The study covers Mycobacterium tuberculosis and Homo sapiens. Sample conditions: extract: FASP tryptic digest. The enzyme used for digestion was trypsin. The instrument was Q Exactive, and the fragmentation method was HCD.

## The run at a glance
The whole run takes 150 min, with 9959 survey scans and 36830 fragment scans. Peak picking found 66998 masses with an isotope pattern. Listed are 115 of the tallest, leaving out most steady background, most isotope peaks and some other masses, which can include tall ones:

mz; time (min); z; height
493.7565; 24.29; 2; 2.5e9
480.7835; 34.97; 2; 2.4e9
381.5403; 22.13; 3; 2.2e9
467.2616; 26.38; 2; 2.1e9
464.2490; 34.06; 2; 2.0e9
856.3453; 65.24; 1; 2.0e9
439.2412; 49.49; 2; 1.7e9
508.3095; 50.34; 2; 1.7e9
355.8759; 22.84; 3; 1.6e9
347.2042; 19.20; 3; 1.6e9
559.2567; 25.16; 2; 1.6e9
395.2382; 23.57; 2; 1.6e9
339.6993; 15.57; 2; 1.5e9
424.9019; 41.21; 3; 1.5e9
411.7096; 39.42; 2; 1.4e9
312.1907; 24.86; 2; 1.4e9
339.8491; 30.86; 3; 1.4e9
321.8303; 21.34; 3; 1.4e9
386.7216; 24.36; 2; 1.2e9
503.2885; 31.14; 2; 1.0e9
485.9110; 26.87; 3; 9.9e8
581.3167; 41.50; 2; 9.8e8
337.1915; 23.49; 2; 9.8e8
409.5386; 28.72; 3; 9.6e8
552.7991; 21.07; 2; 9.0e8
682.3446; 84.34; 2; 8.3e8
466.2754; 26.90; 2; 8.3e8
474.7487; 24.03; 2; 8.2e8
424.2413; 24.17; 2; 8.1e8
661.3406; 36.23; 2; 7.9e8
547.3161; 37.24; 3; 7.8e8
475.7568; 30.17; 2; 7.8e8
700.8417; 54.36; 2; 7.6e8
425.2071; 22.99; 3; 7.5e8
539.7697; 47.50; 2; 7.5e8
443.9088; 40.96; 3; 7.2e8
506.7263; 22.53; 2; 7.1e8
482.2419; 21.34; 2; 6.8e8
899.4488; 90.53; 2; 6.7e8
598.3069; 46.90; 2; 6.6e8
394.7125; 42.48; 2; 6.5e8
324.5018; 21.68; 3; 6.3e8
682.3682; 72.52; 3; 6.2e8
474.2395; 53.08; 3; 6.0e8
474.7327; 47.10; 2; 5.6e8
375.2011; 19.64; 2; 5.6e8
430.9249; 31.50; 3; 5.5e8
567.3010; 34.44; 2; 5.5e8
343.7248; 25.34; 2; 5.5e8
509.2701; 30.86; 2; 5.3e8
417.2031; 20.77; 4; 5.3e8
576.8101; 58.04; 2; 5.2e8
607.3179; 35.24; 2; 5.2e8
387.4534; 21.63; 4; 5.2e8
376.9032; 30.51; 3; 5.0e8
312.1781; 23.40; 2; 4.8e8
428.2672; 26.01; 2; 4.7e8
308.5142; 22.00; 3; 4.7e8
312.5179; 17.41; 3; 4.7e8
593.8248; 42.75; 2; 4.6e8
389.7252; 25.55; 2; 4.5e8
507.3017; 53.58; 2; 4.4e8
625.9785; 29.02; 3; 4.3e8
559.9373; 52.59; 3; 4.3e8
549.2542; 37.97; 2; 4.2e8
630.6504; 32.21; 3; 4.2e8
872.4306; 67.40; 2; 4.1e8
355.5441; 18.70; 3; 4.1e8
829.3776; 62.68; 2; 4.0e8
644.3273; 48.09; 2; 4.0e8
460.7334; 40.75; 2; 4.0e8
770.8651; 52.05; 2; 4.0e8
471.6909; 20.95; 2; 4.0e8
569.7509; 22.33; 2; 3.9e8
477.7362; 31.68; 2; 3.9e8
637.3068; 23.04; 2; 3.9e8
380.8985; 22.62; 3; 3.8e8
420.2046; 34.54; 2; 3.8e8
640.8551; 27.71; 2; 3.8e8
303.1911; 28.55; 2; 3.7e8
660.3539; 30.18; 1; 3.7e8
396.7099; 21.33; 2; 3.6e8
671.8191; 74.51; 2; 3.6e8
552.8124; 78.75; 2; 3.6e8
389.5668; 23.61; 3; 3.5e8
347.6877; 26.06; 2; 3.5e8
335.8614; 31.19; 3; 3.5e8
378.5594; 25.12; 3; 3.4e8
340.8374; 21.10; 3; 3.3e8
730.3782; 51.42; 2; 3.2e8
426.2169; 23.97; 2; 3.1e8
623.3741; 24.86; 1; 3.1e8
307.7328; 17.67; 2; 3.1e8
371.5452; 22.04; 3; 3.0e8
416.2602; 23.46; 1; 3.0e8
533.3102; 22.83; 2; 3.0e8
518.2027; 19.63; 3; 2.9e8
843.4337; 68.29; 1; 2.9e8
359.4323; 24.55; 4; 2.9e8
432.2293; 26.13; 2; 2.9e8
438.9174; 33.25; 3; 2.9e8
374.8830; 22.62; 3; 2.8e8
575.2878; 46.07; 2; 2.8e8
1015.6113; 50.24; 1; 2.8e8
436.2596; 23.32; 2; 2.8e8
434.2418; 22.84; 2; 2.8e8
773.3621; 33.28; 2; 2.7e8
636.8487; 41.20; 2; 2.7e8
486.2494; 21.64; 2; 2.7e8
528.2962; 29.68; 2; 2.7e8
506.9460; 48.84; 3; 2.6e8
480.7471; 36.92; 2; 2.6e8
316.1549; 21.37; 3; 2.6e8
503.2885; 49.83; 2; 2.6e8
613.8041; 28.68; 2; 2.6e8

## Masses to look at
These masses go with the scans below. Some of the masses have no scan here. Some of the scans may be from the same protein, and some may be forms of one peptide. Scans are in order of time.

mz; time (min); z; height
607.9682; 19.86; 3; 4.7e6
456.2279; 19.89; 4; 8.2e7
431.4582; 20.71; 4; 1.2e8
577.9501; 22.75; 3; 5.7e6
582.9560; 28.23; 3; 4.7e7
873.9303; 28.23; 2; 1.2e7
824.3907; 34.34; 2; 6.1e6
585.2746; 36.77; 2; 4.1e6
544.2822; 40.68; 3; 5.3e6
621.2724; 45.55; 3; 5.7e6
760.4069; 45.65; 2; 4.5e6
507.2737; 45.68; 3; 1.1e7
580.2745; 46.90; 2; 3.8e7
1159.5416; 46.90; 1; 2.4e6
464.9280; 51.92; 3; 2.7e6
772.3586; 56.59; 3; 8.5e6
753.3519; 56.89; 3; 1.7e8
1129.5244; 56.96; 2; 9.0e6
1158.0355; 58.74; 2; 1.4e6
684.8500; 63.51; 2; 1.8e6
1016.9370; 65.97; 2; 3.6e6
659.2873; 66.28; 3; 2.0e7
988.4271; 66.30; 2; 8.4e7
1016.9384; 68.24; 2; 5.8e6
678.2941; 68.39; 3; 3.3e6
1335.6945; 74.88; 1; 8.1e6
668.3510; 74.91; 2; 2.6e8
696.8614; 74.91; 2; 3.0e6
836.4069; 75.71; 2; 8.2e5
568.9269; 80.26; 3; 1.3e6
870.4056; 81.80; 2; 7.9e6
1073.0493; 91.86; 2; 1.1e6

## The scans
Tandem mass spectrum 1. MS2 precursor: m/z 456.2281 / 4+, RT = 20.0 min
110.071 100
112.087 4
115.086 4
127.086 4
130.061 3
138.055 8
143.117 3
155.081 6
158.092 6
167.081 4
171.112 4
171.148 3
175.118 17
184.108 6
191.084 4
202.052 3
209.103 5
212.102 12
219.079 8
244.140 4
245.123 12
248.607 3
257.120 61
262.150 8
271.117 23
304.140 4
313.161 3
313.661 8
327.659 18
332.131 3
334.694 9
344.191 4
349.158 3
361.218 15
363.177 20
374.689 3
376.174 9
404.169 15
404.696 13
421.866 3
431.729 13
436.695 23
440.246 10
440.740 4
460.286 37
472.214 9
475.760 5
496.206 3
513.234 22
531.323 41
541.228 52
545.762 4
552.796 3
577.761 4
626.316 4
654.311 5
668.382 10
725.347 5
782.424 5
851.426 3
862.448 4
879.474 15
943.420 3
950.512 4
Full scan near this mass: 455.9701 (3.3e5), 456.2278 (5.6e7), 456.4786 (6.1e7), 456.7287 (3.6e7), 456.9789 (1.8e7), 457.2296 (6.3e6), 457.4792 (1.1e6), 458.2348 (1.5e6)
What each peak is: {"110.071": "immonium H", "112.087": "immonium R-NH3", "143.117": "internal AV-CO", "158.092": "y1-NH3", "171.112": "internal AV", "175.118": "y1", "184.108": "internal PN-CO", "191.084": "internal AM(+15.99)-CO", "209.103": "internal HA", "212.102": "internal PN", "219.079": "internal AM(+15.99)", "244.140": "b2", "245.123": "y2-NH3", "262.150": "y2", "271.117": "b4²⁺", "327.659": "b5²⁺", "334.694": "y6²⁺", "344.191": "y3-NH3", "349.158": "internal PNH", "361.218": "y3", "363.177": "b6²⁺", "376.174": "a3", "404.169": "b3", "431.729": "y8-NH3²⁺", "436.695": "b7²⁺", "440.246": "y8²⁺", "460.286": "y4", "472.214": "b8²⁺", "475.760": "y9²⁺", "513.234": "a4", "531.323": "y5", "541.228": "b4", "577.761": "b10²⁺", "626.316": "a5", "654.311": "b5", "668.382": "y6", "725.347": "b6", "782.424": "y7", "862.448": "y8-NH3", "879.474": "y8", "943.420": "b8", "950.512": "y9"}
First choice: RSC(+57.02)HLAM(+15.99)APNHAVVSR
ID confidence: very high, 99%
Close rivals: none
Protein: Lactotransferrin (LTF, P02788)

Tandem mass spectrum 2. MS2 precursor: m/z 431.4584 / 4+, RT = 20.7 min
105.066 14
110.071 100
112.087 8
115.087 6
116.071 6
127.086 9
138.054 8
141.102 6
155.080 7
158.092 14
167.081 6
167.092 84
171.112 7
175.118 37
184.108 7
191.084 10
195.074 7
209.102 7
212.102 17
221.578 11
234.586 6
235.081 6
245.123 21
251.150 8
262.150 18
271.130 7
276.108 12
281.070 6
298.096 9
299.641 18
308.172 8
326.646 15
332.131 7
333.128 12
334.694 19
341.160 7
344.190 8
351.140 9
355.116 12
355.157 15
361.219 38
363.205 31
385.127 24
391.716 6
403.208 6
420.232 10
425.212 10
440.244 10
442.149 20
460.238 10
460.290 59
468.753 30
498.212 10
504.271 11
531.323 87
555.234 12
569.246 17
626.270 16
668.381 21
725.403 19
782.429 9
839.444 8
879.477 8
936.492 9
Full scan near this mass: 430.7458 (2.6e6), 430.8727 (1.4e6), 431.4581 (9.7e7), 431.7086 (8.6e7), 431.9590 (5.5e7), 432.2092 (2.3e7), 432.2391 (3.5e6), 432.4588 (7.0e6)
What each peak is: {"110.071": "immonium H", "112.087": "immonium R-NH3", "158.092": "y1-NH3", "171.112": "internal AV", "175.118": "y1", "184.108": "internal PN-CO", "209.102": "internal HA", "212.102": "internal PN", "221.578": "b3²⁺", "245.123": "y2-NH3", "251.150": "internal HL", "262.150": "y2", "298.096": "internal C(+57.02)H", "308.172": "internal HAV", "334.694": "y6²⁺", "344.190": "y3-NH3", "361.219": "y3", "391.716": "y7²⁺", "440.244": "y8²⁺", "442.149": "b3", "460.290": "y4", "531.323": "y5", "555.234": "b4", "626.270": "b5", "668.381": "y6", "782.429": "y7", "879.477": "y8"}
First choice: (+57.02)-SC(+57.02)HLAM(+15.99)APNHAVVSR
ID confidence: low, 45%
Close rivals: SC(+57.02)HLAM(+15.99)APNH(+57.02)AVVSR [very low, 15%]; SC(+57.02)H(+57.02)LAM(+15.99)APNHAVVSR [very low, 10%]; anything else [very low, 30%]
These differ only in where the modification sits.
Protein: Lactotransferrin (LTF, P02788), if the peptide is right

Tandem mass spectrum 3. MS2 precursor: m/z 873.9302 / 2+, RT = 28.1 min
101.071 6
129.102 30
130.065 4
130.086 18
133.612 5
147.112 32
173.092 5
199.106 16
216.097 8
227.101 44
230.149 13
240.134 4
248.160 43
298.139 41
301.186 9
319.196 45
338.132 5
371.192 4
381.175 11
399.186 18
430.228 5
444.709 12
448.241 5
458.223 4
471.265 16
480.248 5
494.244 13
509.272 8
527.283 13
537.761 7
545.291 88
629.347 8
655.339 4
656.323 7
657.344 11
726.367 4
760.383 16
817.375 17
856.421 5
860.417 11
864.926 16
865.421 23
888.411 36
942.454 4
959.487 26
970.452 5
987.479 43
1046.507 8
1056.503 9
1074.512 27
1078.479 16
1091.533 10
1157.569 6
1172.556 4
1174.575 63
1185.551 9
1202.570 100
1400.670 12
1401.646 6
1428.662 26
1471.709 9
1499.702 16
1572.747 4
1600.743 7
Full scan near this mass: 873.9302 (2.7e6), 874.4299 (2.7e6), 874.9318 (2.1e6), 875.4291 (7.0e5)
What each peak is: {"101.071": "immonium Q", "129.102": "y1-H2O", "130.086": "y1-NH3", "147.112": "y1", "173.092": "internal AT", "199.106": "internal PE-CO", "216.097": "internal SQ", "227.101": "internal PE", "230.149": "y2-H2O", "248.160": "y2", "298.139": "internal PEA", "301.186": "y3-H2O", "319.196": "y3", "399.186": "internal PEAT", "430.228": "y8²⁺", "444.709": "b7²⁺", "448.241": "y4", "471.265": "b4", "494.244": "b8²⁺", "527.283": "y5-H2O", "537.761": "b9²⁺", "545.291": "y5", "629.347": "a5", "655.339": "y6-H2O", "656.323": "y6-NH3", "657.344": "b5", "760.383": "y7", "817.375": "b6", "860.417": "a7", "864.926": "precursor-H2O²⁺", "865.421": "precursor-NH3²⁺", "888.411": "b7", "959.487": "a8", "970.452": "b8-NH3", "987.479": "b8", "1056.503": "b9-H2O", "1074.512": "b9", "1174.575": "a10", "1185.551": "b10-NH3", "1202.570": "b10", "1400.670": "a12", "1428.662": "b12", "1471.709": "a13", "1499.702": "b13", "1572.747": "y14-H2O", "1600.743": "b14"}
First choice: RSVQWC(+57.02)AVSQPEATK
ID confidence: very high, 99%
Close rivals: none
Protein: Lactotransferrin (LTF, P02788)

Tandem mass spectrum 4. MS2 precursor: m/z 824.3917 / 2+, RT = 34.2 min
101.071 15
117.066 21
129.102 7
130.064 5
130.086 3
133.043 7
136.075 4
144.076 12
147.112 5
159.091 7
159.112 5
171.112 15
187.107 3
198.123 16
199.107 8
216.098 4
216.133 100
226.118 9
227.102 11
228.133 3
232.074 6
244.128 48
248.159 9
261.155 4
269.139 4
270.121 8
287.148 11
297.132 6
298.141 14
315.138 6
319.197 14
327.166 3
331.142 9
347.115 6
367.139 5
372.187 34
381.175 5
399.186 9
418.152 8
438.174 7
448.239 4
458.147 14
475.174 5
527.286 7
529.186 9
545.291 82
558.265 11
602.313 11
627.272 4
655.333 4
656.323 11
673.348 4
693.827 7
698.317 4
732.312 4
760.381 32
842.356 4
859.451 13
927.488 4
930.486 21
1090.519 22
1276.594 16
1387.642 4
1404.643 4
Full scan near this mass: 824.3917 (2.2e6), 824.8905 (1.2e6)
Relative to scan 3, the neutral mass is about 99.08 Da lighter. The peaks in common include that scan's y1, y2, y3, y4, y5 and y7. Moved by the same mass: scan 3's b4 to 372.187 (b3 here), b5 to 558.265 (b4 here).
What each peak is: {"101.071": "immonium Q", "117.066": "a1", "129.102": "y1-H2O", "130.086": "y1-NH3", "133.043": "immonium C(cam)", "147.112": "y1", "159.091": "immonium W", "159.112": "internal VS-CO", "171.112": "internal AV", "187.107": "internal VS", "199.107": "internal PE-CO", "216.098": "internal SQ", "216.133": "a2", "226.118": "b2-H2O", "227.102": "internal PE", "228.133": "internal VQ", "232.074": "internal C(+57.02)A", "244.128": "b2", "248.159": "y2", "298.141": "internal PEA", "319.197": "y3", "331.142": "internal C(+57.02)AV", "347.115": "internal WC(+57.02)", "372.187": "b3", "399.186": "internal PEAT", "418.152": "internal WC(+57.02)A", "448.239": "y4", "475.174": "internal QWC(+57.02)", "527.286": "y5-H2O", "545.291": "y5", "558.265": "b4", "655.333": "y6-H2O", "656.323": "y6-NH3", "673.348": "y6", "693.827": "y12-H2O²⁺", "760.381": "y7", "859.451": "y8", "930.486": "y9", "1090.519": "y10", "1276.594": "y11", "1404.643": "y12"}
First choice: (+57.02)-SVQWC(+57.02)AVSQPEATK
ID confidence: moderate, 70%
Close rivals: anything else [very low, 30%]
Protein: Lactotransferrin (LTF, P02788), if the peptide is right

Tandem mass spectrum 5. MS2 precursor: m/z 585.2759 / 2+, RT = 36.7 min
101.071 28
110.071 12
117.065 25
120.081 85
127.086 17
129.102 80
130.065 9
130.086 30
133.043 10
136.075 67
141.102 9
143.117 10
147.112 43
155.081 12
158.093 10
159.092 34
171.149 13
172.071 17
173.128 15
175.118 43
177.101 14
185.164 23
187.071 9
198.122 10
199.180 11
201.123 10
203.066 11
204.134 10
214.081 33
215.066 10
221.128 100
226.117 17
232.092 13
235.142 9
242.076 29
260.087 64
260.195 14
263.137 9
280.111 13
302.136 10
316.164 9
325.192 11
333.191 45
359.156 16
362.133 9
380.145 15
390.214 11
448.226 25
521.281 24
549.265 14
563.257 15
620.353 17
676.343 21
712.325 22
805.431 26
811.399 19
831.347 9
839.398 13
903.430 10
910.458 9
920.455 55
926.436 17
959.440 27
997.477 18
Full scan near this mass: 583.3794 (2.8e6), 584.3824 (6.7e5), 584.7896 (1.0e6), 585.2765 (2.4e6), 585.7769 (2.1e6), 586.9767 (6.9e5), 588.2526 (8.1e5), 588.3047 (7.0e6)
What each peak is: {"117.065": "a1", "129.102": "y1-H2O", "130.086": "y1-NH3", "136.075": "immonium Y", "147.112": "y1", "159.092": "immonium W", "232.092": "a2", "242.076": "b2-H2O", "260.087": "b2", "316.164": "y2-NH3", "333.191": "y2", "359.156": "b3", "362.133": "internal YTD-H2O", "380.145": "internal YTD", "448.226": "y3", "549.265": "y4", "712.325": "y5", "811.399": "y6", "910.458": "y7"}
First choice: (+57.02)-SDVVYTDWK
ID confidence: moderate, 65%
Close rivals: SD(+57.02)VVYTDWK [very low, 10%]; anything else [very low, 25%]
These differ only in where the modification sits.
Protein: Alpha-1-acid glycoprotein 1 (ORM1, P02763), if the peptide is right

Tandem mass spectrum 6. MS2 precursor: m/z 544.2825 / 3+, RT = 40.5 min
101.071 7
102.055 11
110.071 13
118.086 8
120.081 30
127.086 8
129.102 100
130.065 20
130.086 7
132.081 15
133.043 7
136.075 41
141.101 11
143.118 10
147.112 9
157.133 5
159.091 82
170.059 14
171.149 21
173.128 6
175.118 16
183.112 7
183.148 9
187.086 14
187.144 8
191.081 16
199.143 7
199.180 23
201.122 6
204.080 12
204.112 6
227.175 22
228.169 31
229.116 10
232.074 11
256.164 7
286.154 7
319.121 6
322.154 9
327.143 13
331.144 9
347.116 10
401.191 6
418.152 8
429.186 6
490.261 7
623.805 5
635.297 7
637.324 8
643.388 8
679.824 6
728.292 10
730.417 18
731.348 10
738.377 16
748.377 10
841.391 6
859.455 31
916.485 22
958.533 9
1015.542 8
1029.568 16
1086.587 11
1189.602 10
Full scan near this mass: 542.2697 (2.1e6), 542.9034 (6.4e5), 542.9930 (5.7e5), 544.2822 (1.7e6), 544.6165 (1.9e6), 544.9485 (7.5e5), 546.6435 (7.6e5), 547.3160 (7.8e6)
What each peak is: {"101.071": "immonium Q", "102.055": "immonium E", "129.102": "y1-H2O", "130.086": "y1-NH3", "133.043": "immonium C(cam)", "147.112": "y1", "159.091": "immonium W", "171.149": "a2", "199.143": "b2", "331.144": "internal C(+57.02)AV", "418.152": "internal WC(+57.02)A", "623.805": "y10²⁺", "730.417": "y5", "859.455": "y6", "916.485": "y7", "1015.542": "y8", "1086.587": "y9"}
First choice: VVWC(+57.02)AVGEQE(+57.02)LRK
ID confidence: moderate, 70%
Close rivals: anything else [very low, 30%]
Protein: Lactotransferrin (LTF, P02788), if the peptide is right

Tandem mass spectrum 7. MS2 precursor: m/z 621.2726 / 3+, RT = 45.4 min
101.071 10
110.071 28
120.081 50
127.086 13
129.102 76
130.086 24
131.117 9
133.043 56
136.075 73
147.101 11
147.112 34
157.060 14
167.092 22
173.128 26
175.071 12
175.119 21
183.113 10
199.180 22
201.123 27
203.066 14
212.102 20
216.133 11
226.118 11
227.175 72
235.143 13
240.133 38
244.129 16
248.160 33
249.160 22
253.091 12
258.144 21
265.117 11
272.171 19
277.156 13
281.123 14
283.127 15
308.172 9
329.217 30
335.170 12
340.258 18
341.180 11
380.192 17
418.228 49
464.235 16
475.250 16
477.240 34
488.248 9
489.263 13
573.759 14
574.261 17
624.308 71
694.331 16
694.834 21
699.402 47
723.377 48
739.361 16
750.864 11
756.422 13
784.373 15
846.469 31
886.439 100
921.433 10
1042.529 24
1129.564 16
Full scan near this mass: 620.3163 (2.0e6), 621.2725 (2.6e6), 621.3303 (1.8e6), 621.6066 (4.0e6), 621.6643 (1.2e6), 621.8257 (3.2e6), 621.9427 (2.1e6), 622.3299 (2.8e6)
What each peak is: {"101.071": "immonium Q", "120.081": "immonium F", "129.102": "y1-H2O", "130.086": "y1-NH3", "133.043": "immonium C(cam)", "147.112": "y1", "175.071": "a2", "203.066": "b2", "248.160": "y2", "464.235": "y4", "739.361": "y6"}
First choice: SDC(+57.02)PDKFC(+57.02)LFQSETK
ID confidence: high, 85%
Close rivals: anything else [very low, 15%]
Protein: Lactotransferrin (LTF, P02788)

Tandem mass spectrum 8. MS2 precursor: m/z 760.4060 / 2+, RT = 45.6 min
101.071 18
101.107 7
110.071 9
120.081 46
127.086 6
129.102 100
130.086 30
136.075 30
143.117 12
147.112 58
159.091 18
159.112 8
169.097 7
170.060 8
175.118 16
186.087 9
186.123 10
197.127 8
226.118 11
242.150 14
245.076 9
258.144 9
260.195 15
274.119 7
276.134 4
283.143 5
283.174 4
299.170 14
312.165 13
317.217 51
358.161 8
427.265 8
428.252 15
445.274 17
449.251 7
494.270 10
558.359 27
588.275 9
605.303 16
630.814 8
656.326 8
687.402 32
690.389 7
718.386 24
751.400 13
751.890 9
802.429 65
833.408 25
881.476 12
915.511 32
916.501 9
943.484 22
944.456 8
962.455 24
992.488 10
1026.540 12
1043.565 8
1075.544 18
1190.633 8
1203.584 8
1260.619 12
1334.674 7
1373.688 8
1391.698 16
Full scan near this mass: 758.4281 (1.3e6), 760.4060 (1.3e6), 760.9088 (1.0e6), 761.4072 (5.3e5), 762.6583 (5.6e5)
What each peak is: {"101.071": "immonium Q", "101.107": "a1", "120.081": "immonium F", "129.102": "y1-H2O", "130.086": "y1-NH3", "147.112": "y1", "169.097": "b2-NH3", "186.087": "internal QG", "186.123": "b2", "226.118": "b3-NH3", "242.150": "internal QL", "245.076": "internal N(+0.98)E", "260.195": "y2", "276.134": "internal FQ", "299.170": "internal LQG", "312.165": "b4-H2O", "317.217": "y3", "358.161": "internal LN(+0.98)E", "427.265": "y4-H2O", "428.252": "y4-NH3", "445.274": "y4", "449.251": "y8-H2O²⁺", "558.359": "y5", "588.275": "b6-NH3", "605.303": "b6", "630.814": "b12²⁺", "687.402": "y6", "690.389": "a7", "718.386": "b7", "751.400": "precursor-H2O²⁺", "751.890": "precursor-NH3²⁺", "802.429": "y7", "833.408": "b8", "915.511": "y8", "944.456": "b9-H2O", "962.455": "b9", "1026.540": "y9-NH3", "1043.565": "y9", "1075.544": "b10", "1190.633": "y10", "1203.584": "b11", "1260.619": "b12", "1334.674": "y12", "1373.688": "b13", "1391.698": "y13"}
First choice: KGGSFQLN(+0.98)ELQGLK
ID confidence: very high, 99%
Close rivals: none
Protein: Lactotransferrin (LTF, P02788)

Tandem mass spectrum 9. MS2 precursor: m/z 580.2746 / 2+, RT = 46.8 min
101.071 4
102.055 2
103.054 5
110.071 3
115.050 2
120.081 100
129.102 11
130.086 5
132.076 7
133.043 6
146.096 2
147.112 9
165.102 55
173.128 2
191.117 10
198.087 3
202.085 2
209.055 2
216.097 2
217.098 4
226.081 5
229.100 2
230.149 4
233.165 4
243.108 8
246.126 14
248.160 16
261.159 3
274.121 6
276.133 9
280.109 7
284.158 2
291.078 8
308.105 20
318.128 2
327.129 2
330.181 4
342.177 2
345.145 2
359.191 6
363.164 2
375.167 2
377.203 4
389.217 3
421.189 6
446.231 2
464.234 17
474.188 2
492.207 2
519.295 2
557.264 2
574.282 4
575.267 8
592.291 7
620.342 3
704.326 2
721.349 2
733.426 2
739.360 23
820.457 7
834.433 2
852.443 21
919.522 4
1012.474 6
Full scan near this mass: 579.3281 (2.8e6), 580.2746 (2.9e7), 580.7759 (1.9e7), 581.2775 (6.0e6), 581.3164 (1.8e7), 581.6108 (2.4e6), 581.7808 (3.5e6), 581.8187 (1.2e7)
Compared with scan 7, this peptide measures about 702.26 Da lighter. Shared peaks include scan 7's y1, y2, y4 and y6.
What each peak is: {"101.071": "immonium Q", "102.055": "immonium E", "120.081": "immonium F", "129.102": "y1-H2O", "130.086": "y1-NH3", "133.043": "immonium C(cam)", "147.112": "y1", "198.087": "internal QS-H2O", "216.097": "internal QS", "230.149": "y2-H2O", "233.165": "internal LF-CO", "246.126": "internal C(+57.02)L-CO", "248.160": "y2", "261.159": "internal LF", "274.121": "internal C(+57.02)L", "276.133": "internal FQ", "280.109": "a2", "308.105": "b2", "318.128": "internal SET", "359.191": "y3-H2O", "363.164": "internal FQS", "377.203": "y3", "389.217": "internal LFQ", "421.189": "b3", "464.234": "y4", "492.207": "internal FQSE", "574.282": "y5-H2O", "575.267": "y5-NH3", "592.291": "y5", "721.349": "y6-H2O", "739.360": "y6", "834.433": "y7-H2O", "852.443": "y7", "1012.474": "y8"}
First choice: FC(+57.02)LFQSETK
ID confidence: very high, 99%
Close rivals: none
Protein: Lactotransferrin (LTF, P02788)

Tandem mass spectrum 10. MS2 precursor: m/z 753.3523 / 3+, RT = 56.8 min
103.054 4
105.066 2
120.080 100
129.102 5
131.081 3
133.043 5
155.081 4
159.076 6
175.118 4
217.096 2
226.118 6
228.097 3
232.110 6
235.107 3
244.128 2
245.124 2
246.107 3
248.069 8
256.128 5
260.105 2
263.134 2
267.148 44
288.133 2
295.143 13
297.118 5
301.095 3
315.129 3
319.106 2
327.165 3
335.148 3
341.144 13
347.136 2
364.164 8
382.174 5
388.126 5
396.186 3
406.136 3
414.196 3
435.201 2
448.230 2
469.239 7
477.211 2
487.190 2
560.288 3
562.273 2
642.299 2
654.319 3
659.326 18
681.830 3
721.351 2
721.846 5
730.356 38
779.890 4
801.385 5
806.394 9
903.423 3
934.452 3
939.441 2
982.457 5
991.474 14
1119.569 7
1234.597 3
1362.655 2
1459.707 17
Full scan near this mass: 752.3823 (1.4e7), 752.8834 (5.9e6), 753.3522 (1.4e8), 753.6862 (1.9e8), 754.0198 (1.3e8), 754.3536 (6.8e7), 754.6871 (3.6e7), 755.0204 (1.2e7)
What each peak is: {"120.080": "immonium F", "131.081": "internal SA-CO", "133.043": "immonium C(cam)", "155.081": "internal PG", "159.076": "internal SA", "175.118": "y1", "217.096": "internal FS-H2O", "226.118": "internal PGA", "228.097": "internal SAS-H2O", "232.110": "internal C(+57.02)V-CO", "235.107": "internal FS", "244.128": "internal DK", "246.107": "internal SAS", "248.069": "internal SC(+57.02)", "260.105": "internal C(+57.02)V", "267.148": "a2", "295.143": "b2", "301.095": "internal ASC(+57.02)-H2O", "319.106": "internal ASC(+57.02)", "335.148": "y2", "341.144": "internal PGAD", "347.136": "internal SC(+57.02)V", "364.164": "b3-H2O", "382.174": "b3", "406.136": "internal SASC(+57.02)", "435.201": "b4-H2O", "448.230": "y3", "469.239": "internal PGADK", "560.288": "y9²⁺", "562.273": "y4", "642.299": "y5-NH3", "659.326": "y5", "681.830": "y12²⁺", "721.351": "y13-H2O²⁺", "721.846": "y13-NH3²⁺", "730.356": "y13²⁺", "779.890": "y14²⁺", "806.394": "y6", "903.423": "y16²⁺", "934.452": "y7", "982.457": "y18²⁺", "991.474": "y8", "1119.569": "y9", "1234.597": "y10", "1362.655": "y12", "1459.707": "y13"}
First choice: FFSASC(+57.02)VPGADKGQFPNLC(+57.02)R
ID confidence: very high, 99%
Close rivals: none
Protein: Lactotransferrin (LTF, P02788)

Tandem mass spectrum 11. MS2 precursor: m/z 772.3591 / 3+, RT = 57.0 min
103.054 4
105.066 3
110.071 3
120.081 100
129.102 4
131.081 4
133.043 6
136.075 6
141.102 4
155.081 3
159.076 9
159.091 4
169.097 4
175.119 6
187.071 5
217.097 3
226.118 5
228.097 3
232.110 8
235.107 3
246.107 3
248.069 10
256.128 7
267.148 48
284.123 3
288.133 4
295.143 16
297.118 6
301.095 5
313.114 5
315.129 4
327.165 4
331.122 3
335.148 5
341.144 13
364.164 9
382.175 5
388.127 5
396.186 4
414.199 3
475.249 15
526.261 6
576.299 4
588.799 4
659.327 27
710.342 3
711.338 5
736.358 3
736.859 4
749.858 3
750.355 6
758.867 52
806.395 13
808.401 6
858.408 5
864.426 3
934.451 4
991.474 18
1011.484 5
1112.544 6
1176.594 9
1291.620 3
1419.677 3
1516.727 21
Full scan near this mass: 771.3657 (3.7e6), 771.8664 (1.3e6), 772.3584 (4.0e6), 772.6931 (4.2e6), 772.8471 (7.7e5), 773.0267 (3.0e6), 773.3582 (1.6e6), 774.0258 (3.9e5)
Against scan 10, the neutral mass is about 57.02 Da heavier. Recurring here: that scan's b2, b3, y1, y2, y5, y6, y7 and y8. Moved by the same mass, divided by the ion's charge: scan 10's y9 to 1176.594, y9²⁺ to 588.799, y10 to 1291.620, y12 to 1419.677, y12²⁺ to 710.342.
What each peak is: {"120.081": "immonium F", "131.081": "internal SA-CO", "133.043": "immonium C(cam)", "155.081": "internal PG", "159.076": "internal SA", "175.119": "y1", "187.071": "internal AD", "217.097": "internal FS-H2O", "226.118": "internal PGA", "228.097": "internal SAS-H2O", "235.107": "internal FS", "246.107": "internal SAS", "248.069": "internal SC(+57.02)", "267.148": "a2", "295.143": "b2", "335.148": "y2", "341.144": "internal PGAD", "364.164": "b3-H2O", "382.175": "b3", "526.261": "internal PGADK(+57.02)", "588.799": "y9²⁺", "659.327": "y5", "710.342": "y12²⁺", "749.858": "y13-H2O²⁺", "750.355": "y13-NH3²⁺", "758.867": "y13²⁺", "806.395": "y6", "808.401": "y14²⁺", "934.451": "y7", "991.474": "y8", "1176.594": "y9", "1291.620": "y10", "1419.677": "y12", "1516.727": "y13"}
First choice: FFSASC(+57.02)VPGADK(+57.02)GQFPNLC(+57.02)R
ID confidence: high, 90%
Close rivals: none
Protein: Lactotransferrin (LTF, P02788)

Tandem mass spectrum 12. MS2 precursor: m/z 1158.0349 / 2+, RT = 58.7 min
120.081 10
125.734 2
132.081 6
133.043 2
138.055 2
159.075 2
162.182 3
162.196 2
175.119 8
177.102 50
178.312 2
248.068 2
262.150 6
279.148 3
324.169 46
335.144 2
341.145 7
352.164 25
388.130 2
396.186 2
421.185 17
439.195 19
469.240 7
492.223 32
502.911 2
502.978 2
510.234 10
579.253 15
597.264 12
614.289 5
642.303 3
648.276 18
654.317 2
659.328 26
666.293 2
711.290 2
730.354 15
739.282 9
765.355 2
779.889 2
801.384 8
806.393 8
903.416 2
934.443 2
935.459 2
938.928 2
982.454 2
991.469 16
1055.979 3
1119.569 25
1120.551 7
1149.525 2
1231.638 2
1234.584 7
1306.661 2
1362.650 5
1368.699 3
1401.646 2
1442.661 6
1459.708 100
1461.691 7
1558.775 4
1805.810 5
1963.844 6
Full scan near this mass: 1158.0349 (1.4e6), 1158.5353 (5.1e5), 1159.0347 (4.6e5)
The same neutral mass as scan 11, in a different charge state, but 2 min later. A modification may sit on another residue here, which would move the fragments between the two sites. The peaks in common include that scan's y1, y2, y5, y6, y7 and y8.
What each peak is: {"120.081": "immonium F", "133.043": "immonium C(cam)", "159.075": "internal SA", "175.119": "y1", "177.102": "a1", "248.068": "internal SC(+57.02)", "324.169": "a2", "335.144": "y2", "341.145": "internal PGAD", "352.164": "b2", "421.185": "b3-H2O", "439.195": "b3", "469.240": "internal PGADK", "492.223": "b4-H2O", "510.234": "b4", "579.253": "b5-H2O", "597.264": "b5", "642.303": "y5-NH3", "659.328": "y5", "730.354": "y13²⁺", "739.282": "b6-H2O", "779.889": "y14²⁺", "806.393": "y6", "903.416": "y16²⁺", "934.443": "y7", "938.928": "y17²⁺", "982.454": "y18²⁺", "991.469": "y8", "1055.979": "y19²⁺", "1119.569": "y9", "1149.525": "precursor-NH3²⁺", "1234.584": "y10", "1362.650": "y12", "1442.661": "y13-NH3", "1459.708": "y13", "1558.775": "y14", "1805.810": "y16"}
First choice: (+57.02)-FFSASC(+57.02)VPGADKGQFPNLC(+57.02)R
ID confidence: high, 90%
Close rivals: none
Protein: Lactotransferrin (LTF, P02788)

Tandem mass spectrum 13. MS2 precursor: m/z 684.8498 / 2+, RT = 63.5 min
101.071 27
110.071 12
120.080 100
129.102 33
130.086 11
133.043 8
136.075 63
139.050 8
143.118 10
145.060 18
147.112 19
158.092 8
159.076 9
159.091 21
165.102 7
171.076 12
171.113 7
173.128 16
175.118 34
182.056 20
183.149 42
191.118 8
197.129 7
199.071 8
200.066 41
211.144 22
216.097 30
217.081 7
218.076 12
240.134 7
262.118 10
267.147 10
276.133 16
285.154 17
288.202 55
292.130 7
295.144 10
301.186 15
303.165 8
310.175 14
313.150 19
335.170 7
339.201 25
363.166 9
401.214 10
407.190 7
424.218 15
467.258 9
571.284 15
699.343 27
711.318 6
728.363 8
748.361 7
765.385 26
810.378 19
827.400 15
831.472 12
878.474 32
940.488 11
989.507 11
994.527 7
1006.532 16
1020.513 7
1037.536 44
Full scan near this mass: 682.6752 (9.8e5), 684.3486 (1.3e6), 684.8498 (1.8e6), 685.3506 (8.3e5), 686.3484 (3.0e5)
What each peak is: {"101.071": "immonium Q", "120.080": "immonium F", "145.060": "b2", "158.092": "y1-NH3", "175.118": "y1", "216.097": "b3", "276.133": "internal GAF", "288.202": "y2", "335.170": "a4", "363.166": "b4", "748.361": "y6-NH3", "765.385": "y6", "878.474": "y7", "989.507": "y8-NH3", "1006.532": "y8"}
First choice: SGAFQINTFDLR
ID confidence: very high, 99%
Close rivals: none
Protein: Lysosome-associated membrane glycoprotein 2 (LAMP2, P13473)

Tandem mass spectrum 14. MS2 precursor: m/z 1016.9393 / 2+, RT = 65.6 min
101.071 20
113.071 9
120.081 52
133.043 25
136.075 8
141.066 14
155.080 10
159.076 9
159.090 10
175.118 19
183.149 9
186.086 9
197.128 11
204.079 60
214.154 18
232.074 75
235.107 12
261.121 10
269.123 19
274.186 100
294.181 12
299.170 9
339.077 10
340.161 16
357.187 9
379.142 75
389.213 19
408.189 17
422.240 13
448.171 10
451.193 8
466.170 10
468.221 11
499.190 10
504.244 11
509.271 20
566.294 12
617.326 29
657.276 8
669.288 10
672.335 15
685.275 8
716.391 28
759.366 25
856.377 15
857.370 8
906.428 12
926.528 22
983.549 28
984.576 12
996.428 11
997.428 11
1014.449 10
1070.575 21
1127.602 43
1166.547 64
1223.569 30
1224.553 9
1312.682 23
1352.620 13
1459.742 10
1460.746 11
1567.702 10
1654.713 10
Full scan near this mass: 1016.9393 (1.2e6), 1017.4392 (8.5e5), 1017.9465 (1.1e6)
What each peak is: {"101.071": "immonium Q", "120.081": "immonium F", "133.043": "a1", "136.075": "immonium Y", "204.079": "a2", "232.074": "b2", "235.107": "internal FS", "261.121": "internal PY", "294.181": "y2", "379.142": "b3", "408.189": "internal PYF", "422.240": "y4", "466.170": "b4", "509.271": "y5", "672.335": "y6", "759.366": "y7", "906.428": "y8", "1166.547": "y10", "1352.620": "y11", "1567.702": "y13"}
First choice: C(+57.02)AFSSQE(+57.02)PYFSYSGAFK
ID confidence: moderate, 75%
Close rivals: anything else [very low, 25%]
Protein: Lactotransferrin (LTF, P02788), if the peptide is right

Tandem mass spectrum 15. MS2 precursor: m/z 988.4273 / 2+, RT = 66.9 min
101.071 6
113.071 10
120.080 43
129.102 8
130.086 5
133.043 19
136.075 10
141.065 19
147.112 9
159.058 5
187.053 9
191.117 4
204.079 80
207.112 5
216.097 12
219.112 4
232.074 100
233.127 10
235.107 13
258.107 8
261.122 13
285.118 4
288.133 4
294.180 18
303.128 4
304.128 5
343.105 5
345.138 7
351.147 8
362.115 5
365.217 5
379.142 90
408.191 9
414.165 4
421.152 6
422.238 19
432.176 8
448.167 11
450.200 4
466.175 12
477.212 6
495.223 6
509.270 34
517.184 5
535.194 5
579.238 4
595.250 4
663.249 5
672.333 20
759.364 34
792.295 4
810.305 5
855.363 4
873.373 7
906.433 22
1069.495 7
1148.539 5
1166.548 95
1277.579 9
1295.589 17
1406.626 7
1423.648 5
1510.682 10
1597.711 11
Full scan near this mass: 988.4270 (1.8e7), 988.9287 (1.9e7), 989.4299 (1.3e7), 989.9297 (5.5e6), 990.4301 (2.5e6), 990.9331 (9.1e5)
What each peak is: {"101.071": "immonium Q", "120.080": "immonium F", "129.102": "y1-H2O", "130.086": "y1-NH3", "133.043": "a1", "136.075": "immonium Y", "147.112": "y1", "191.117": "internal AF-CO", "204.079": "a2", "207.112": "internal FS-CO", "216.097": "internal SQ", "219.112": "internal AF", "232.074": "b2", "233.127": "internal PY-CO", "235.107": "internal FS", "258.107": "internal QE", "261.122": "internal PY", "285.118": "internal SSQ-H2O", "294.180": "y2", "303.128": "internal SSQ", "345.138": "internal SQE", "351.147": "a3", "365.217": "y3", "379.142": "b3", "408.191": "internal PYF", "422.238": "y4", "448.167": "b4-H2O", "450.200": "internal FSSQ", "466.175": "b4", "495.223": "internal PYFS", "509.270": "y5", "535.194": "b5-H2O", "663.249": "b6-H2O", "672.333": "y6", "759.364": "y7", "792.295": "b7-H2O", "810.305": "b7", "906.433": "y8", "1069.495": "y9", "1148.539": "y10-H2O", "1166.548": "y10", "1277.579": "y11-H2O", "1295.589": "y11", "1406.626": "y12-NH3", "1423.648": "y12", "1510.682": "y13", "1597.711": "y14"}
First choice: C(+57.02)AFSSQEPYFSYSGAFK
ID confidence: very high, 99%
Close rivals: none
Protein: Lactotransferrin (LTF, P02788)

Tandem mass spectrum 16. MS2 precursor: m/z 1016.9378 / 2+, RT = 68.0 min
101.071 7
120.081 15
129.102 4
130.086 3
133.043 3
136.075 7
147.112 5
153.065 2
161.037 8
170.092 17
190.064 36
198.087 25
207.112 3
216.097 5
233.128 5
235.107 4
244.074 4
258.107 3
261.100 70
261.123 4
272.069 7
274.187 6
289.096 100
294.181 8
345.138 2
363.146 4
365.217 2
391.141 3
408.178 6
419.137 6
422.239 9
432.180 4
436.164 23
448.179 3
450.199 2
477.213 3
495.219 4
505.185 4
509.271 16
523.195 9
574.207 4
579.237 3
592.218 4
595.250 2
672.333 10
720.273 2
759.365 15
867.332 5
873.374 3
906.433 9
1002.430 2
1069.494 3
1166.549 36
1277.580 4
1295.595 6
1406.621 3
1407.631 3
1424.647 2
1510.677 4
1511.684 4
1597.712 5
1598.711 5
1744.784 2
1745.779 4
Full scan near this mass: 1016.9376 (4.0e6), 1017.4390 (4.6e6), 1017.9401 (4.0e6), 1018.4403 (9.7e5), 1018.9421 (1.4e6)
What each peak is: {"101.071": "immonium Q", "120.081": "immonium F", "129.102": "y1-H2O", "130.086": "y1-NH3", "133.043": "immonium C(cam)", "136.075": "immonium Y", "147.112": "y1", "190.064": "a1", "198.087": "internal SQ-H2O", "207.112": "internal FS-CO", "216.097": "internal SQ", "233.128": "internal PY-CO", "235.107": "internal FS", "258.107": "internal QE", "261.100": "a2", "261.123": "internal PY", "289.096": "b2", "294.181": "y2", "345.138": "internal SQE", "365.217": "y3", "422.239": "y4", "436.164": "b3", "450.199": "internal FSSQ", "495.219": "internal PYFS", "505.185": "b4-H2O", "509.271": "y5", "523.195": "b4", "592.218": "b5-H2O", "672.333": "y6", "720.273": "b6-H2O", "759.365": "y7", "867.332": "b7", "906.433": "y8", "1069.494": "y9", "1166.549": "y10", "1277.580": "y11-H2O", "1295.595": "y11", "1406.621": "y12-NH3", "1407.631": "y12-NH3 M+1", "1510.677": "y13", "1511.684": "y13 M+1", "1597.712": "y14", "1598.711": "y14 M+1", "1744.784": "y15", "1745.779": "y15 M+1"}
First choice: (+57.02)-C(+57.02)AFSSQEPYFSYSGAFK
ID confidence: low, 50%
Close rivals: anything else [low, 50%]
Protein: Lactotransferrin (LTF, P02788), if the peptide is right

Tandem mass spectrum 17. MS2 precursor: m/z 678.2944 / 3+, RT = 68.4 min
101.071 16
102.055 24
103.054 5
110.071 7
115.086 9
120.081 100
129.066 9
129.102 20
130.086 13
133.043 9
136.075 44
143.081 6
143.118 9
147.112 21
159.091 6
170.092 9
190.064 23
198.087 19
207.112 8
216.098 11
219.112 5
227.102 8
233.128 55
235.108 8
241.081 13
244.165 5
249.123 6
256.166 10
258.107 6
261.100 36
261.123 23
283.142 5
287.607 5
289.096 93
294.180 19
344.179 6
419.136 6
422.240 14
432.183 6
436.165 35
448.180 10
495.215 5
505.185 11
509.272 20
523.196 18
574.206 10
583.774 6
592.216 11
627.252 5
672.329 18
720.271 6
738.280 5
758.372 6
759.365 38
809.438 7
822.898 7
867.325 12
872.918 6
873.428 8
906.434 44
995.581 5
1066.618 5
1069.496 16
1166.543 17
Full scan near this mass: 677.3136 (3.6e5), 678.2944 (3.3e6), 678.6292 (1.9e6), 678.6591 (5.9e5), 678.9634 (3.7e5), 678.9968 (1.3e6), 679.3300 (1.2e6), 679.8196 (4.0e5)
Relative to scan 15, this peptide measures about 57.02 Da heavier. Shared peaks include that scan's y2, y4, y5, y6, y7, y8, y9 and y10. Moved by the same mass: that scan's b2 to 289.096, b3 to 436.165, b4 to 523.196, b7 to 867.325.
What each peak is: {"101.071": "immonium Q", "102.055": "immonium E", "120.081": "immonium F", "129.066": "internal GA", "129.102": "y1-H2O", "130.086": "y1-NH3", "133.043": "immonium C(cam)", "136.075": "immonium Y", "147.112": "y1", "190.064": "a1", "198.087": "internal SQ-H2O", "207.112": "internal FS-CO", "216.098": "internal SQ", "219.112": "internal AF", "227.102": "internal EP", "233.128": "internal PY-CO", "235.108": "internal FS", "258.107": "internal QE", "261.100": "a2", "261.123": "internal PY", "289.096": "b2", "294.180": "y2", "422.240": "y4", "436.165": "b3", "505.185": "b4-H2O", "509.272": "y5", "523.196": "b4", "583.774": "y10²⁺", "592.216": "b5-H2O", "672.329": "y6", "720.271": "b6-H2O", "738.280": "b6", "759.365": "y7", "867.325": "b7", "906.434": "y8", "1069.496": "y9", "1166.543": "y10"}
First choice: (+57.02)-C(+57.02)AFSSQEPYFSYSGAFK
ID confidence: moderate, 70%
Close rivals: anything else [very low, 30%]
Protein: Lactotransferrin (LTF, P02788), if the peptide is right

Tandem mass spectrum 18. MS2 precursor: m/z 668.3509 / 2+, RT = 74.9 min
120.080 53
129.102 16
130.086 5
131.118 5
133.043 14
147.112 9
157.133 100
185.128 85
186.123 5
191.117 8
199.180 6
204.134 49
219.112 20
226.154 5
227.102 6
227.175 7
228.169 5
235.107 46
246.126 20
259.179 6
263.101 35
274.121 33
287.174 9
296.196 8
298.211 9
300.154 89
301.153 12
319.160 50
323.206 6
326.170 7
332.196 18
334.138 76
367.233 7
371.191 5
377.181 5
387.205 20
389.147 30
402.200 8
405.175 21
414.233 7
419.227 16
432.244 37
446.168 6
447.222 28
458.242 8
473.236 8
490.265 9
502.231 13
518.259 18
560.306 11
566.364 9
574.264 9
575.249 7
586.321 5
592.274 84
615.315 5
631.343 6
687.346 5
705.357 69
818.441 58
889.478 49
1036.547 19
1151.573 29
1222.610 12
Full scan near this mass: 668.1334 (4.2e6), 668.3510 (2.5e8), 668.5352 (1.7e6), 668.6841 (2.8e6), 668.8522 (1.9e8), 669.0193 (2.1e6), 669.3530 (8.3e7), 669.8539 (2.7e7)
What each peak is: {"120.080": "immonium F", "129.102": "y1-H2O", "130.086": "y1-NH3", "133.043": "immonium C(cam)", "147.112": "y1", "157.133": "a2", "185.128": "b2", "186.123": "y2-H2O", "191.117": "internal FA-CO", "199.180": "internal LL-CO", "204.134": "y2", "219.112": "internal FA", "227.175": "internal LL", "235.107": "internal DF-CO", "246.126": "internal LC(+57.02)-CO", "263.101": "internal DF", "274.121": "internal LC(+57.02)", "298.211": "internal ALL", "300.154": "b3", "301.153": "y3-H2O", "319.160": "y3", "332.196": "internal FAL", "334.138": "internal ADF", "387.205": "internal LLC(+57.02)", "389.147": "internal C(+57.02)LD", "405.175": "internal ADFA", "414.233": "y4-H2O", "419.227": "a4", "432.244": "y4", "446.168": "internal C(+57.02)LDG", "447.222": "b4", "458.242": "internal ALLC(+57.02)", "490.265": "a5", "502.231": "internal LC(+57.02)LD", "518.259": "b5", "574.264": "y5-H2O", "575.249": "y5-NH3", "592.274": "y5", "631.343": "b6", "687.346": "y6-H2O", "705.357": "y6", "818.441": "y7", "889.478": "y8", "1036.547": "y9", "1151.573": "y10", "1222.610": "y11"}
First choice: LADFALLC(+57.02)LDGK
ID confidence: very high, 99%
Close rivals: none
Protein: Lactotransferrin (LTF, P02788)

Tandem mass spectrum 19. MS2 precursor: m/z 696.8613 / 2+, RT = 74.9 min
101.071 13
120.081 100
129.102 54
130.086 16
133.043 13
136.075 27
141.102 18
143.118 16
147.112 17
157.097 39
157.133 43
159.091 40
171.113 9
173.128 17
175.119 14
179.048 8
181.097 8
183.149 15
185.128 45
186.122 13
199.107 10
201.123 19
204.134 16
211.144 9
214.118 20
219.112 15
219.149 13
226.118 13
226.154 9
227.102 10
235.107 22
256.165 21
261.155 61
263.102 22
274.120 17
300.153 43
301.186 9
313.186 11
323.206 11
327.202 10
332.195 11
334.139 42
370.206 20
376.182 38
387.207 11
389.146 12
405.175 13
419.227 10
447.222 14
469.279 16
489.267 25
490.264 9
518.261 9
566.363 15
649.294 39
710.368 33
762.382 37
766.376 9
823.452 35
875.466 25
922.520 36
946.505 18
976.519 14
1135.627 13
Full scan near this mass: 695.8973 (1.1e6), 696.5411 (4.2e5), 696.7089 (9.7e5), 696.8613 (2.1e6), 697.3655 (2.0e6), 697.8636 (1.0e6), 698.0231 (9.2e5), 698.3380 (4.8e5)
Relative to scan 18, this peptide measures about 57.02 Da heavier. The peaks in common include scan 18's b2, b3, b4, b5, y1 and y2. Moved by the same mass: that scan's y3 to 376.182, y4 to 489.267, y5 to 649.294, y6 to 762.382, y7 to 875.466.
What each peak is: {"120.081": "immonium F", "129.102": "y1-H2O", "130.086": "y1-NH3", "133.043": "immonium C(cam)", "147.112": "y1", "157.133": "a2", "185.128": "b2", "186.122": "y2-H2O", "204.134": "y2", "300.153": "b3", "332.195": "internal FAL", "334.139": "internal ADF", "376.182": "y3", "387.207": "internal LLC(+57.02)", "405.175": "internal ADFA", "419.227": "a4", "447.222": "b4", "489.267": "y4", "490.264": "a5", "518.261": "b5", "649.294": "y5", "762.382": "y6", "875.466": "y7", "946.505": "y8"}
First choice: LADFALLC(+57.02)LD(+57.02)GK
ID confidence: moderate, 75%
Close rivals: anything else [very low, 25%]
Protein: Lactotransferrin (LTF, P02788), if the peptide is right

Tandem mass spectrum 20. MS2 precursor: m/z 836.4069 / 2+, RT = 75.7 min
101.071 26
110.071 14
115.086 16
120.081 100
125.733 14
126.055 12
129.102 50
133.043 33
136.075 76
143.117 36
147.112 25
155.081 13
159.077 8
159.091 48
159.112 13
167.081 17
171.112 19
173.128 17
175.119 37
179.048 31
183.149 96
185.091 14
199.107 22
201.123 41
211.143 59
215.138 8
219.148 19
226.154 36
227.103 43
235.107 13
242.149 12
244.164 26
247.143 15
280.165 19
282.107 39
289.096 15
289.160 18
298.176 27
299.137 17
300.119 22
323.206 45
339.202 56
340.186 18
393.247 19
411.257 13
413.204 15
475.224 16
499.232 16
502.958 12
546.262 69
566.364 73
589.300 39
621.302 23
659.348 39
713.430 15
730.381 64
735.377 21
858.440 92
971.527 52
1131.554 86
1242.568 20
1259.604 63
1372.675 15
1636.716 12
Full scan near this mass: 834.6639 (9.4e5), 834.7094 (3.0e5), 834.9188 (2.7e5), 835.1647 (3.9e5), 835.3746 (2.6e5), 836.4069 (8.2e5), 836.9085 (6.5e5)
What each peak is: {"101.071": "immonium Q", "133.043": "immonium C(cam)", "175.119": "y1", "280.165": "internal SPI-H2O", "282.107": "b3-H2O", "289.160": "y2", "298.176": "internal SPI", "300.119": "b3", "339.202": "internal PIQ", "413.204": "b4", "475.224": "y3", "499.232": "internal PIQC(+57.02)", "546.262": "y4", "621.302": "y10-H2O²⁺", "659.348": "y5", "730.381": "y6", "735.377": "y12²⁺", "858.440": "y7", "971.527": "y8", "1131.554": "y9", "1259.604": "y10"}
First choice: DSPIQC(+57.02)IQAIAE(+57.02)NR
ID confidence: high, 90%
Close rivals: none
Protein: Lactotransferrin (LTF, P02788)

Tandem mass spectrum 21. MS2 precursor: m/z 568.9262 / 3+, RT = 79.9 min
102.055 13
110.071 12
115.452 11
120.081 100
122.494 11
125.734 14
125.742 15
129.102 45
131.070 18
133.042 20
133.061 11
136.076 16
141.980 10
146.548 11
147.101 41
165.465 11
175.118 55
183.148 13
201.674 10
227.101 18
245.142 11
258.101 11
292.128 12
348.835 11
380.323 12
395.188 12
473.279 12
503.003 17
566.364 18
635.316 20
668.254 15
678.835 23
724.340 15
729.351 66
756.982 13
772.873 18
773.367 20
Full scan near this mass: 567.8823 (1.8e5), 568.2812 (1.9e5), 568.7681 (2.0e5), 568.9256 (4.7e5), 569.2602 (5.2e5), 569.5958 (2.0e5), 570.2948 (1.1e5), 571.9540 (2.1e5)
What each peak is: {"102.055": "immonium E", "120.081": "immonium F", "133.042": "a1", "175.118": "y1", "635.316": "y10²⁺", "678.835": "y11²⁺", "724.340": "y5", "729.351": "y12²⁺", "772.873": "y13²⁺", "773.367": "y13²⁺ M+1"}
First choice: C(+57.02)STSPLLEAC(+57.02)EFLR plus a sodium ion in place of a proton (+21.982 Da), site not determined
ID confidence: low, 40%
Close rivals: anything else [low, 60%]
Protein: Lactotransferrin (LTF, P02788), if the peptide is right

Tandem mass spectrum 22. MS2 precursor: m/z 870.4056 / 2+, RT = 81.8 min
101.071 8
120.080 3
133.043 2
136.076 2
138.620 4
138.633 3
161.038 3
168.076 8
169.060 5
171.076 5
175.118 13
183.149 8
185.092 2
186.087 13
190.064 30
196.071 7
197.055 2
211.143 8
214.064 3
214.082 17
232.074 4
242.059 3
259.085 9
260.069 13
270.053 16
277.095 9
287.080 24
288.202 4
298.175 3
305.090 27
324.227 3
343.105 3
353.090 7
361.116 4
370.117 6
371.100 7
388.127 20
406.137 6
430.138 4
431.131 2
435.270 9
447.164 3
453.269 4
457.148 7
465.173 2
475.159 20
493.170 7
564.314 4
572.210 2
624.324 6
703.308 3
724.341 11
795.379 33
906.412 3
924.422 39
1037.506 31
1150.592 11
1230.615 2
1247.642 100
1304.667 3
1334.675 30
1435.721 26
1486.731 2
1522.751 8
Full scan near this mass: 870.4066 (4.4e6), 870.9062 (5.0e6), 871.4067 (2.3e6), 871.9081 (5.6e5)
What each peak is: {"120.080": "immonium F", "133.043": "immonium C(cam)", "175.118": "y1", "183.149": "internal PL-CO", "185.092": "internal SP", "190.064": "a1", "211.143": "internal PL", "232.074": "internal AC(+57.02)", "277.095": "a2", "287.080": "b2-H2O", "288.202": "y2", "298.175": "internal SPL", "305.090": "b2", "324.227": "internal PLL", "343.105": "internal EAC(+57.02)-H2O", "361.116": "internal EAC(+57.02)", "388.127": "b3-H2O", "406.137": "b3", "435.270": "y3", "453.269": "internal PLLE", "465.173": "a4", "475.159": "b4-H2O", "493.170": "b4", "564.314": "y4", "572.210": "b5-H2O", "624.324": "y10²⁺", "703.308": "b6", "724.341": "y5", "795.379": "y6", "906.412": "y7-H2O", "924.422": "y7", "1037.506": "y8", "1150.592": "y9", "1230.615": "y10-NH3", "1247.642": "y10", "1334.675": "y11", "1435.721": "y12", "1522.751": "y13"}
First choice: (+57.02)-C(+57.02)STSPLLEAC(+57.02)EFLR
ID confidence: moderate, 75%
Close rivals: anything else [very low, 25%]
Protein: Lactotransferrin (LTF, P02788), if the peptide is right

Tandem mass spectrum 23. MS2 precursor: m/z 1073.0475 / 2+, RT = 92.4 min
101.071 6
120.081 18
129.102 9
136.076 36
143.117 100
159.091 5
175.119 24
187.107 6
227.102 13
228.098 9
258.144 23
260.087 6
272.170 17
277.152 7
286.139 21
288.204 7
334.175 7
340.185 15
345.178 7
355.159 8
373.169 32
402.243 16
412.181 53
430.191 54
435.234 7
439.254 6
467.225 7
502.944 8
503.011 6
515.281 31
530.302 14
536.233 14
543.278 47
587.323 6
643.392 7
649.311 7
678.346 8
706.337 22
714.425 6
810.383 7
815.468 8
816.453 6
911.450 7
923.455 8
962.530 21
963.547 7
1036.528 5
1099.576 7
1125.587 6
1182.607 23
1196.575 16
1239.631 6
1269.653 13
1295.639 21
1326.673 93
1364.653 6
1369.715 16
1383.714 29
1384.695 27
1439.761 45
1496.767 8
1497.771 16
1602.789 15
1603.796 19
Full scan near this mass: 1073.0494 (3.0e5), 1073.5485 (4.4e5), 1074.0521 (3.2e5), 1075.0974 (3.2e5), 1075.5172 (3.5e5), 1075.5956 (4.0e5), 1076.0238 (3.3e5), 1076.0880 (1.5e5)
What each peak is: {"101.071": "immonium Q", "120.081": "immonium F", "136.076": "immonium Y", "143.117": "a1", "175.119": "y1", "258.144": "a2", "260.087": "internal DSG", "277.152": "internal LY", "286.139": "b2", "288.204": "y2", "334.175": "internal GLY", "345.178": "a3", "355.159": "b3-H2O", "373.169": "b3", "402.243": "y3", "412.181": "b4-H2O", "430.191": "b4", "515.281": "a5", "530.302": "y4", "543.278": "b5", "643.392": "y5", "678.346": "a6", "706.337": "b6", "714.425": "y6", "815.468": "y7", "962.530": "y8", "1125.587": "y9", "1182.607": "y10", "1269.653": "y11", "1326.673": "y12", "1439.761": "y13"}
First choice: (+57.02)-IDSGLYLGSGYFTAIQNLR
ID confidence: moderate, 75%
Close rivals: anything else [very low, 25%]
Protein: Lactotransferrin (LTF, P02788), if the peptide is right

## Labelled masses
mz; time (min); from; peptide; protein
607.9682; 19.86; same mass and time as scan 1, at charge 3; RSC(+57.02)HLAM(+15.99)APNHAVVSR; LTF
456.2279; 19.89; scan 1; RSC(+57.02)HLAM(+15.99)APNHAVVSR; LTF
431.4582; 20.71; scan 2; (+57.02)-SC(+57.02)HLAM(+15.99)APNHAVVSR (only a guess); LTF, if the peptide is right
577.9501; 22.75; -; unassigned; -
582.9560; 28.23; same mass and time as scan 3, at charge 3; RSVQWC(+57.02)AVSQPEATK; LTF
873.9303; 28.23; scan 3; RSVQWC(+57.02)AVSQPEATK; LTF
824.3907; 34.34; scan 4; (+57.02)-SVQWC(+57.02)AVSQPEATK (uncertain); LTF, if the peptide is right
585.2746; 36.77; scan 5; (+57.02)-SDVVYTDWK (uncertain); ORM1, if the peptide is right
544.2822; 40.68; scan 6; VVWC(+57.02)AVGEQE(+57.02)LRK (uncertain); LTF, if the peptide is right
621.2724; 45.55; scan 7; SDC(+57.02)PDKFC(+57.02)LFQSETK; LTF
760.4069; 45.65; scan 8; KGGSFQLN(+0.98)ELQGLK; LTF
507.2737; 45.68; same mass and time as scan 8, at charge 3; KGGSFQLN(+0.98)ELQGLK; LTF
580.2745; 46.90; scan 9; FC(+57.02)LFQSETK; LTF
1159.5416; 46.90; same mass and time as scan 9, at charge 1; FC(+57.02)LFQSETK; LTF
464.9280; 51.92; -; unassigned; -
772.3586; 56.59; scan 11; FFSASC(+57.02)VPGADK(+57.02)GQFPNLC(+57.02)R; LTF
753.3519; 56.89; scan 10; FFSASC(+57.02)VPGADKGQFPNLC(+57.02)R; LTF
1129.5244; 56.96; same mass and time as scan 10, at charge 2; FFSASC(+57.02)VPGADKGQFPNLC(+57.02)R; LTF
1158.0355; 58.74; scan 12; (+57.02)-FFSASC(+57.02)VPGADKGQFPNLC(+57.02)R; LTF
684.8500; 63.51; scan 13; SGAFQINTFDLR; LAMP2
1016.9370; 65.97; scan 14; C(+57.02)AFSSQE(+57.02)PYFSYSGAFK (uncertain); LTF, if the peptide is right
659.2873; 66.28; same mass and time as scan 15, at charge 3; C(+57.02)AFSSQEPYFSYSGAFK; LTF
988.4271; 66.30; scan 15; C(+57.02)AFSSQEPYFSYSGAFK; LTF
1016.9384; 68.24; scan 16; (+57.02)-C(+57.02)AFSSQEPYFSYSGAFK (only a guess); LTF, if the peptide is right
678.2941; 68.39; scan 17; (+57.02)-C(+57.02)AFSSQEPYFSYSGAFK (uncertain); LTF, if the peptide is right
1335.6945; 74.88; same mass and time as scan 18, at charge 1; LADFALLC(+57.02)LDGK; LTF
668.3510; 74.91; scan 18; LADFALLC(+57.02)LDGK; LTF
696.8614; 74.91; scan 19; LADFALLC(+57.02)LD(+57.02)GK (uncertain); LTF, if the peptide is right
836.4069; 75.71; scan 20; DSPIQC(+57.02)IQAIAE(+57.02)NR; LTF
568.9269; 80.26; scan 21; C(+57.02)STSPLLEAC(+57.02)EFLR, carrying a sodium ion in place of a proton (+21.982 Da) at an undetermined site (only a guess); LTF, if the peptide is right
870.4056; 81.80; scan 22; (+57.02)-C(+57.02)STSPLLEAC(+57.02)EFLR (uncertain); LTF, if the peptide is right
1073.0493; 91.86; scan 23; (+57.02)-IDSGLYLGSGYFTAIQNLR (uncertain); LTF, if the peptide is right

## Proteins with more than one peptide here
- Scans 1, 3, 7, 8, 9, 10, 11, 12, 15, 18 and 20: 9 peptides of Lactotransferrin (LTF, P02788). These scans cover residues 23-37, 59-72, 119-132, 171-190, 200-216, 587-598, 606-621 and 644-658 of its 710 residues. Scans 2, 4, 6, 14, 16, 17, 19, 21, 22 and 23 may belong here too.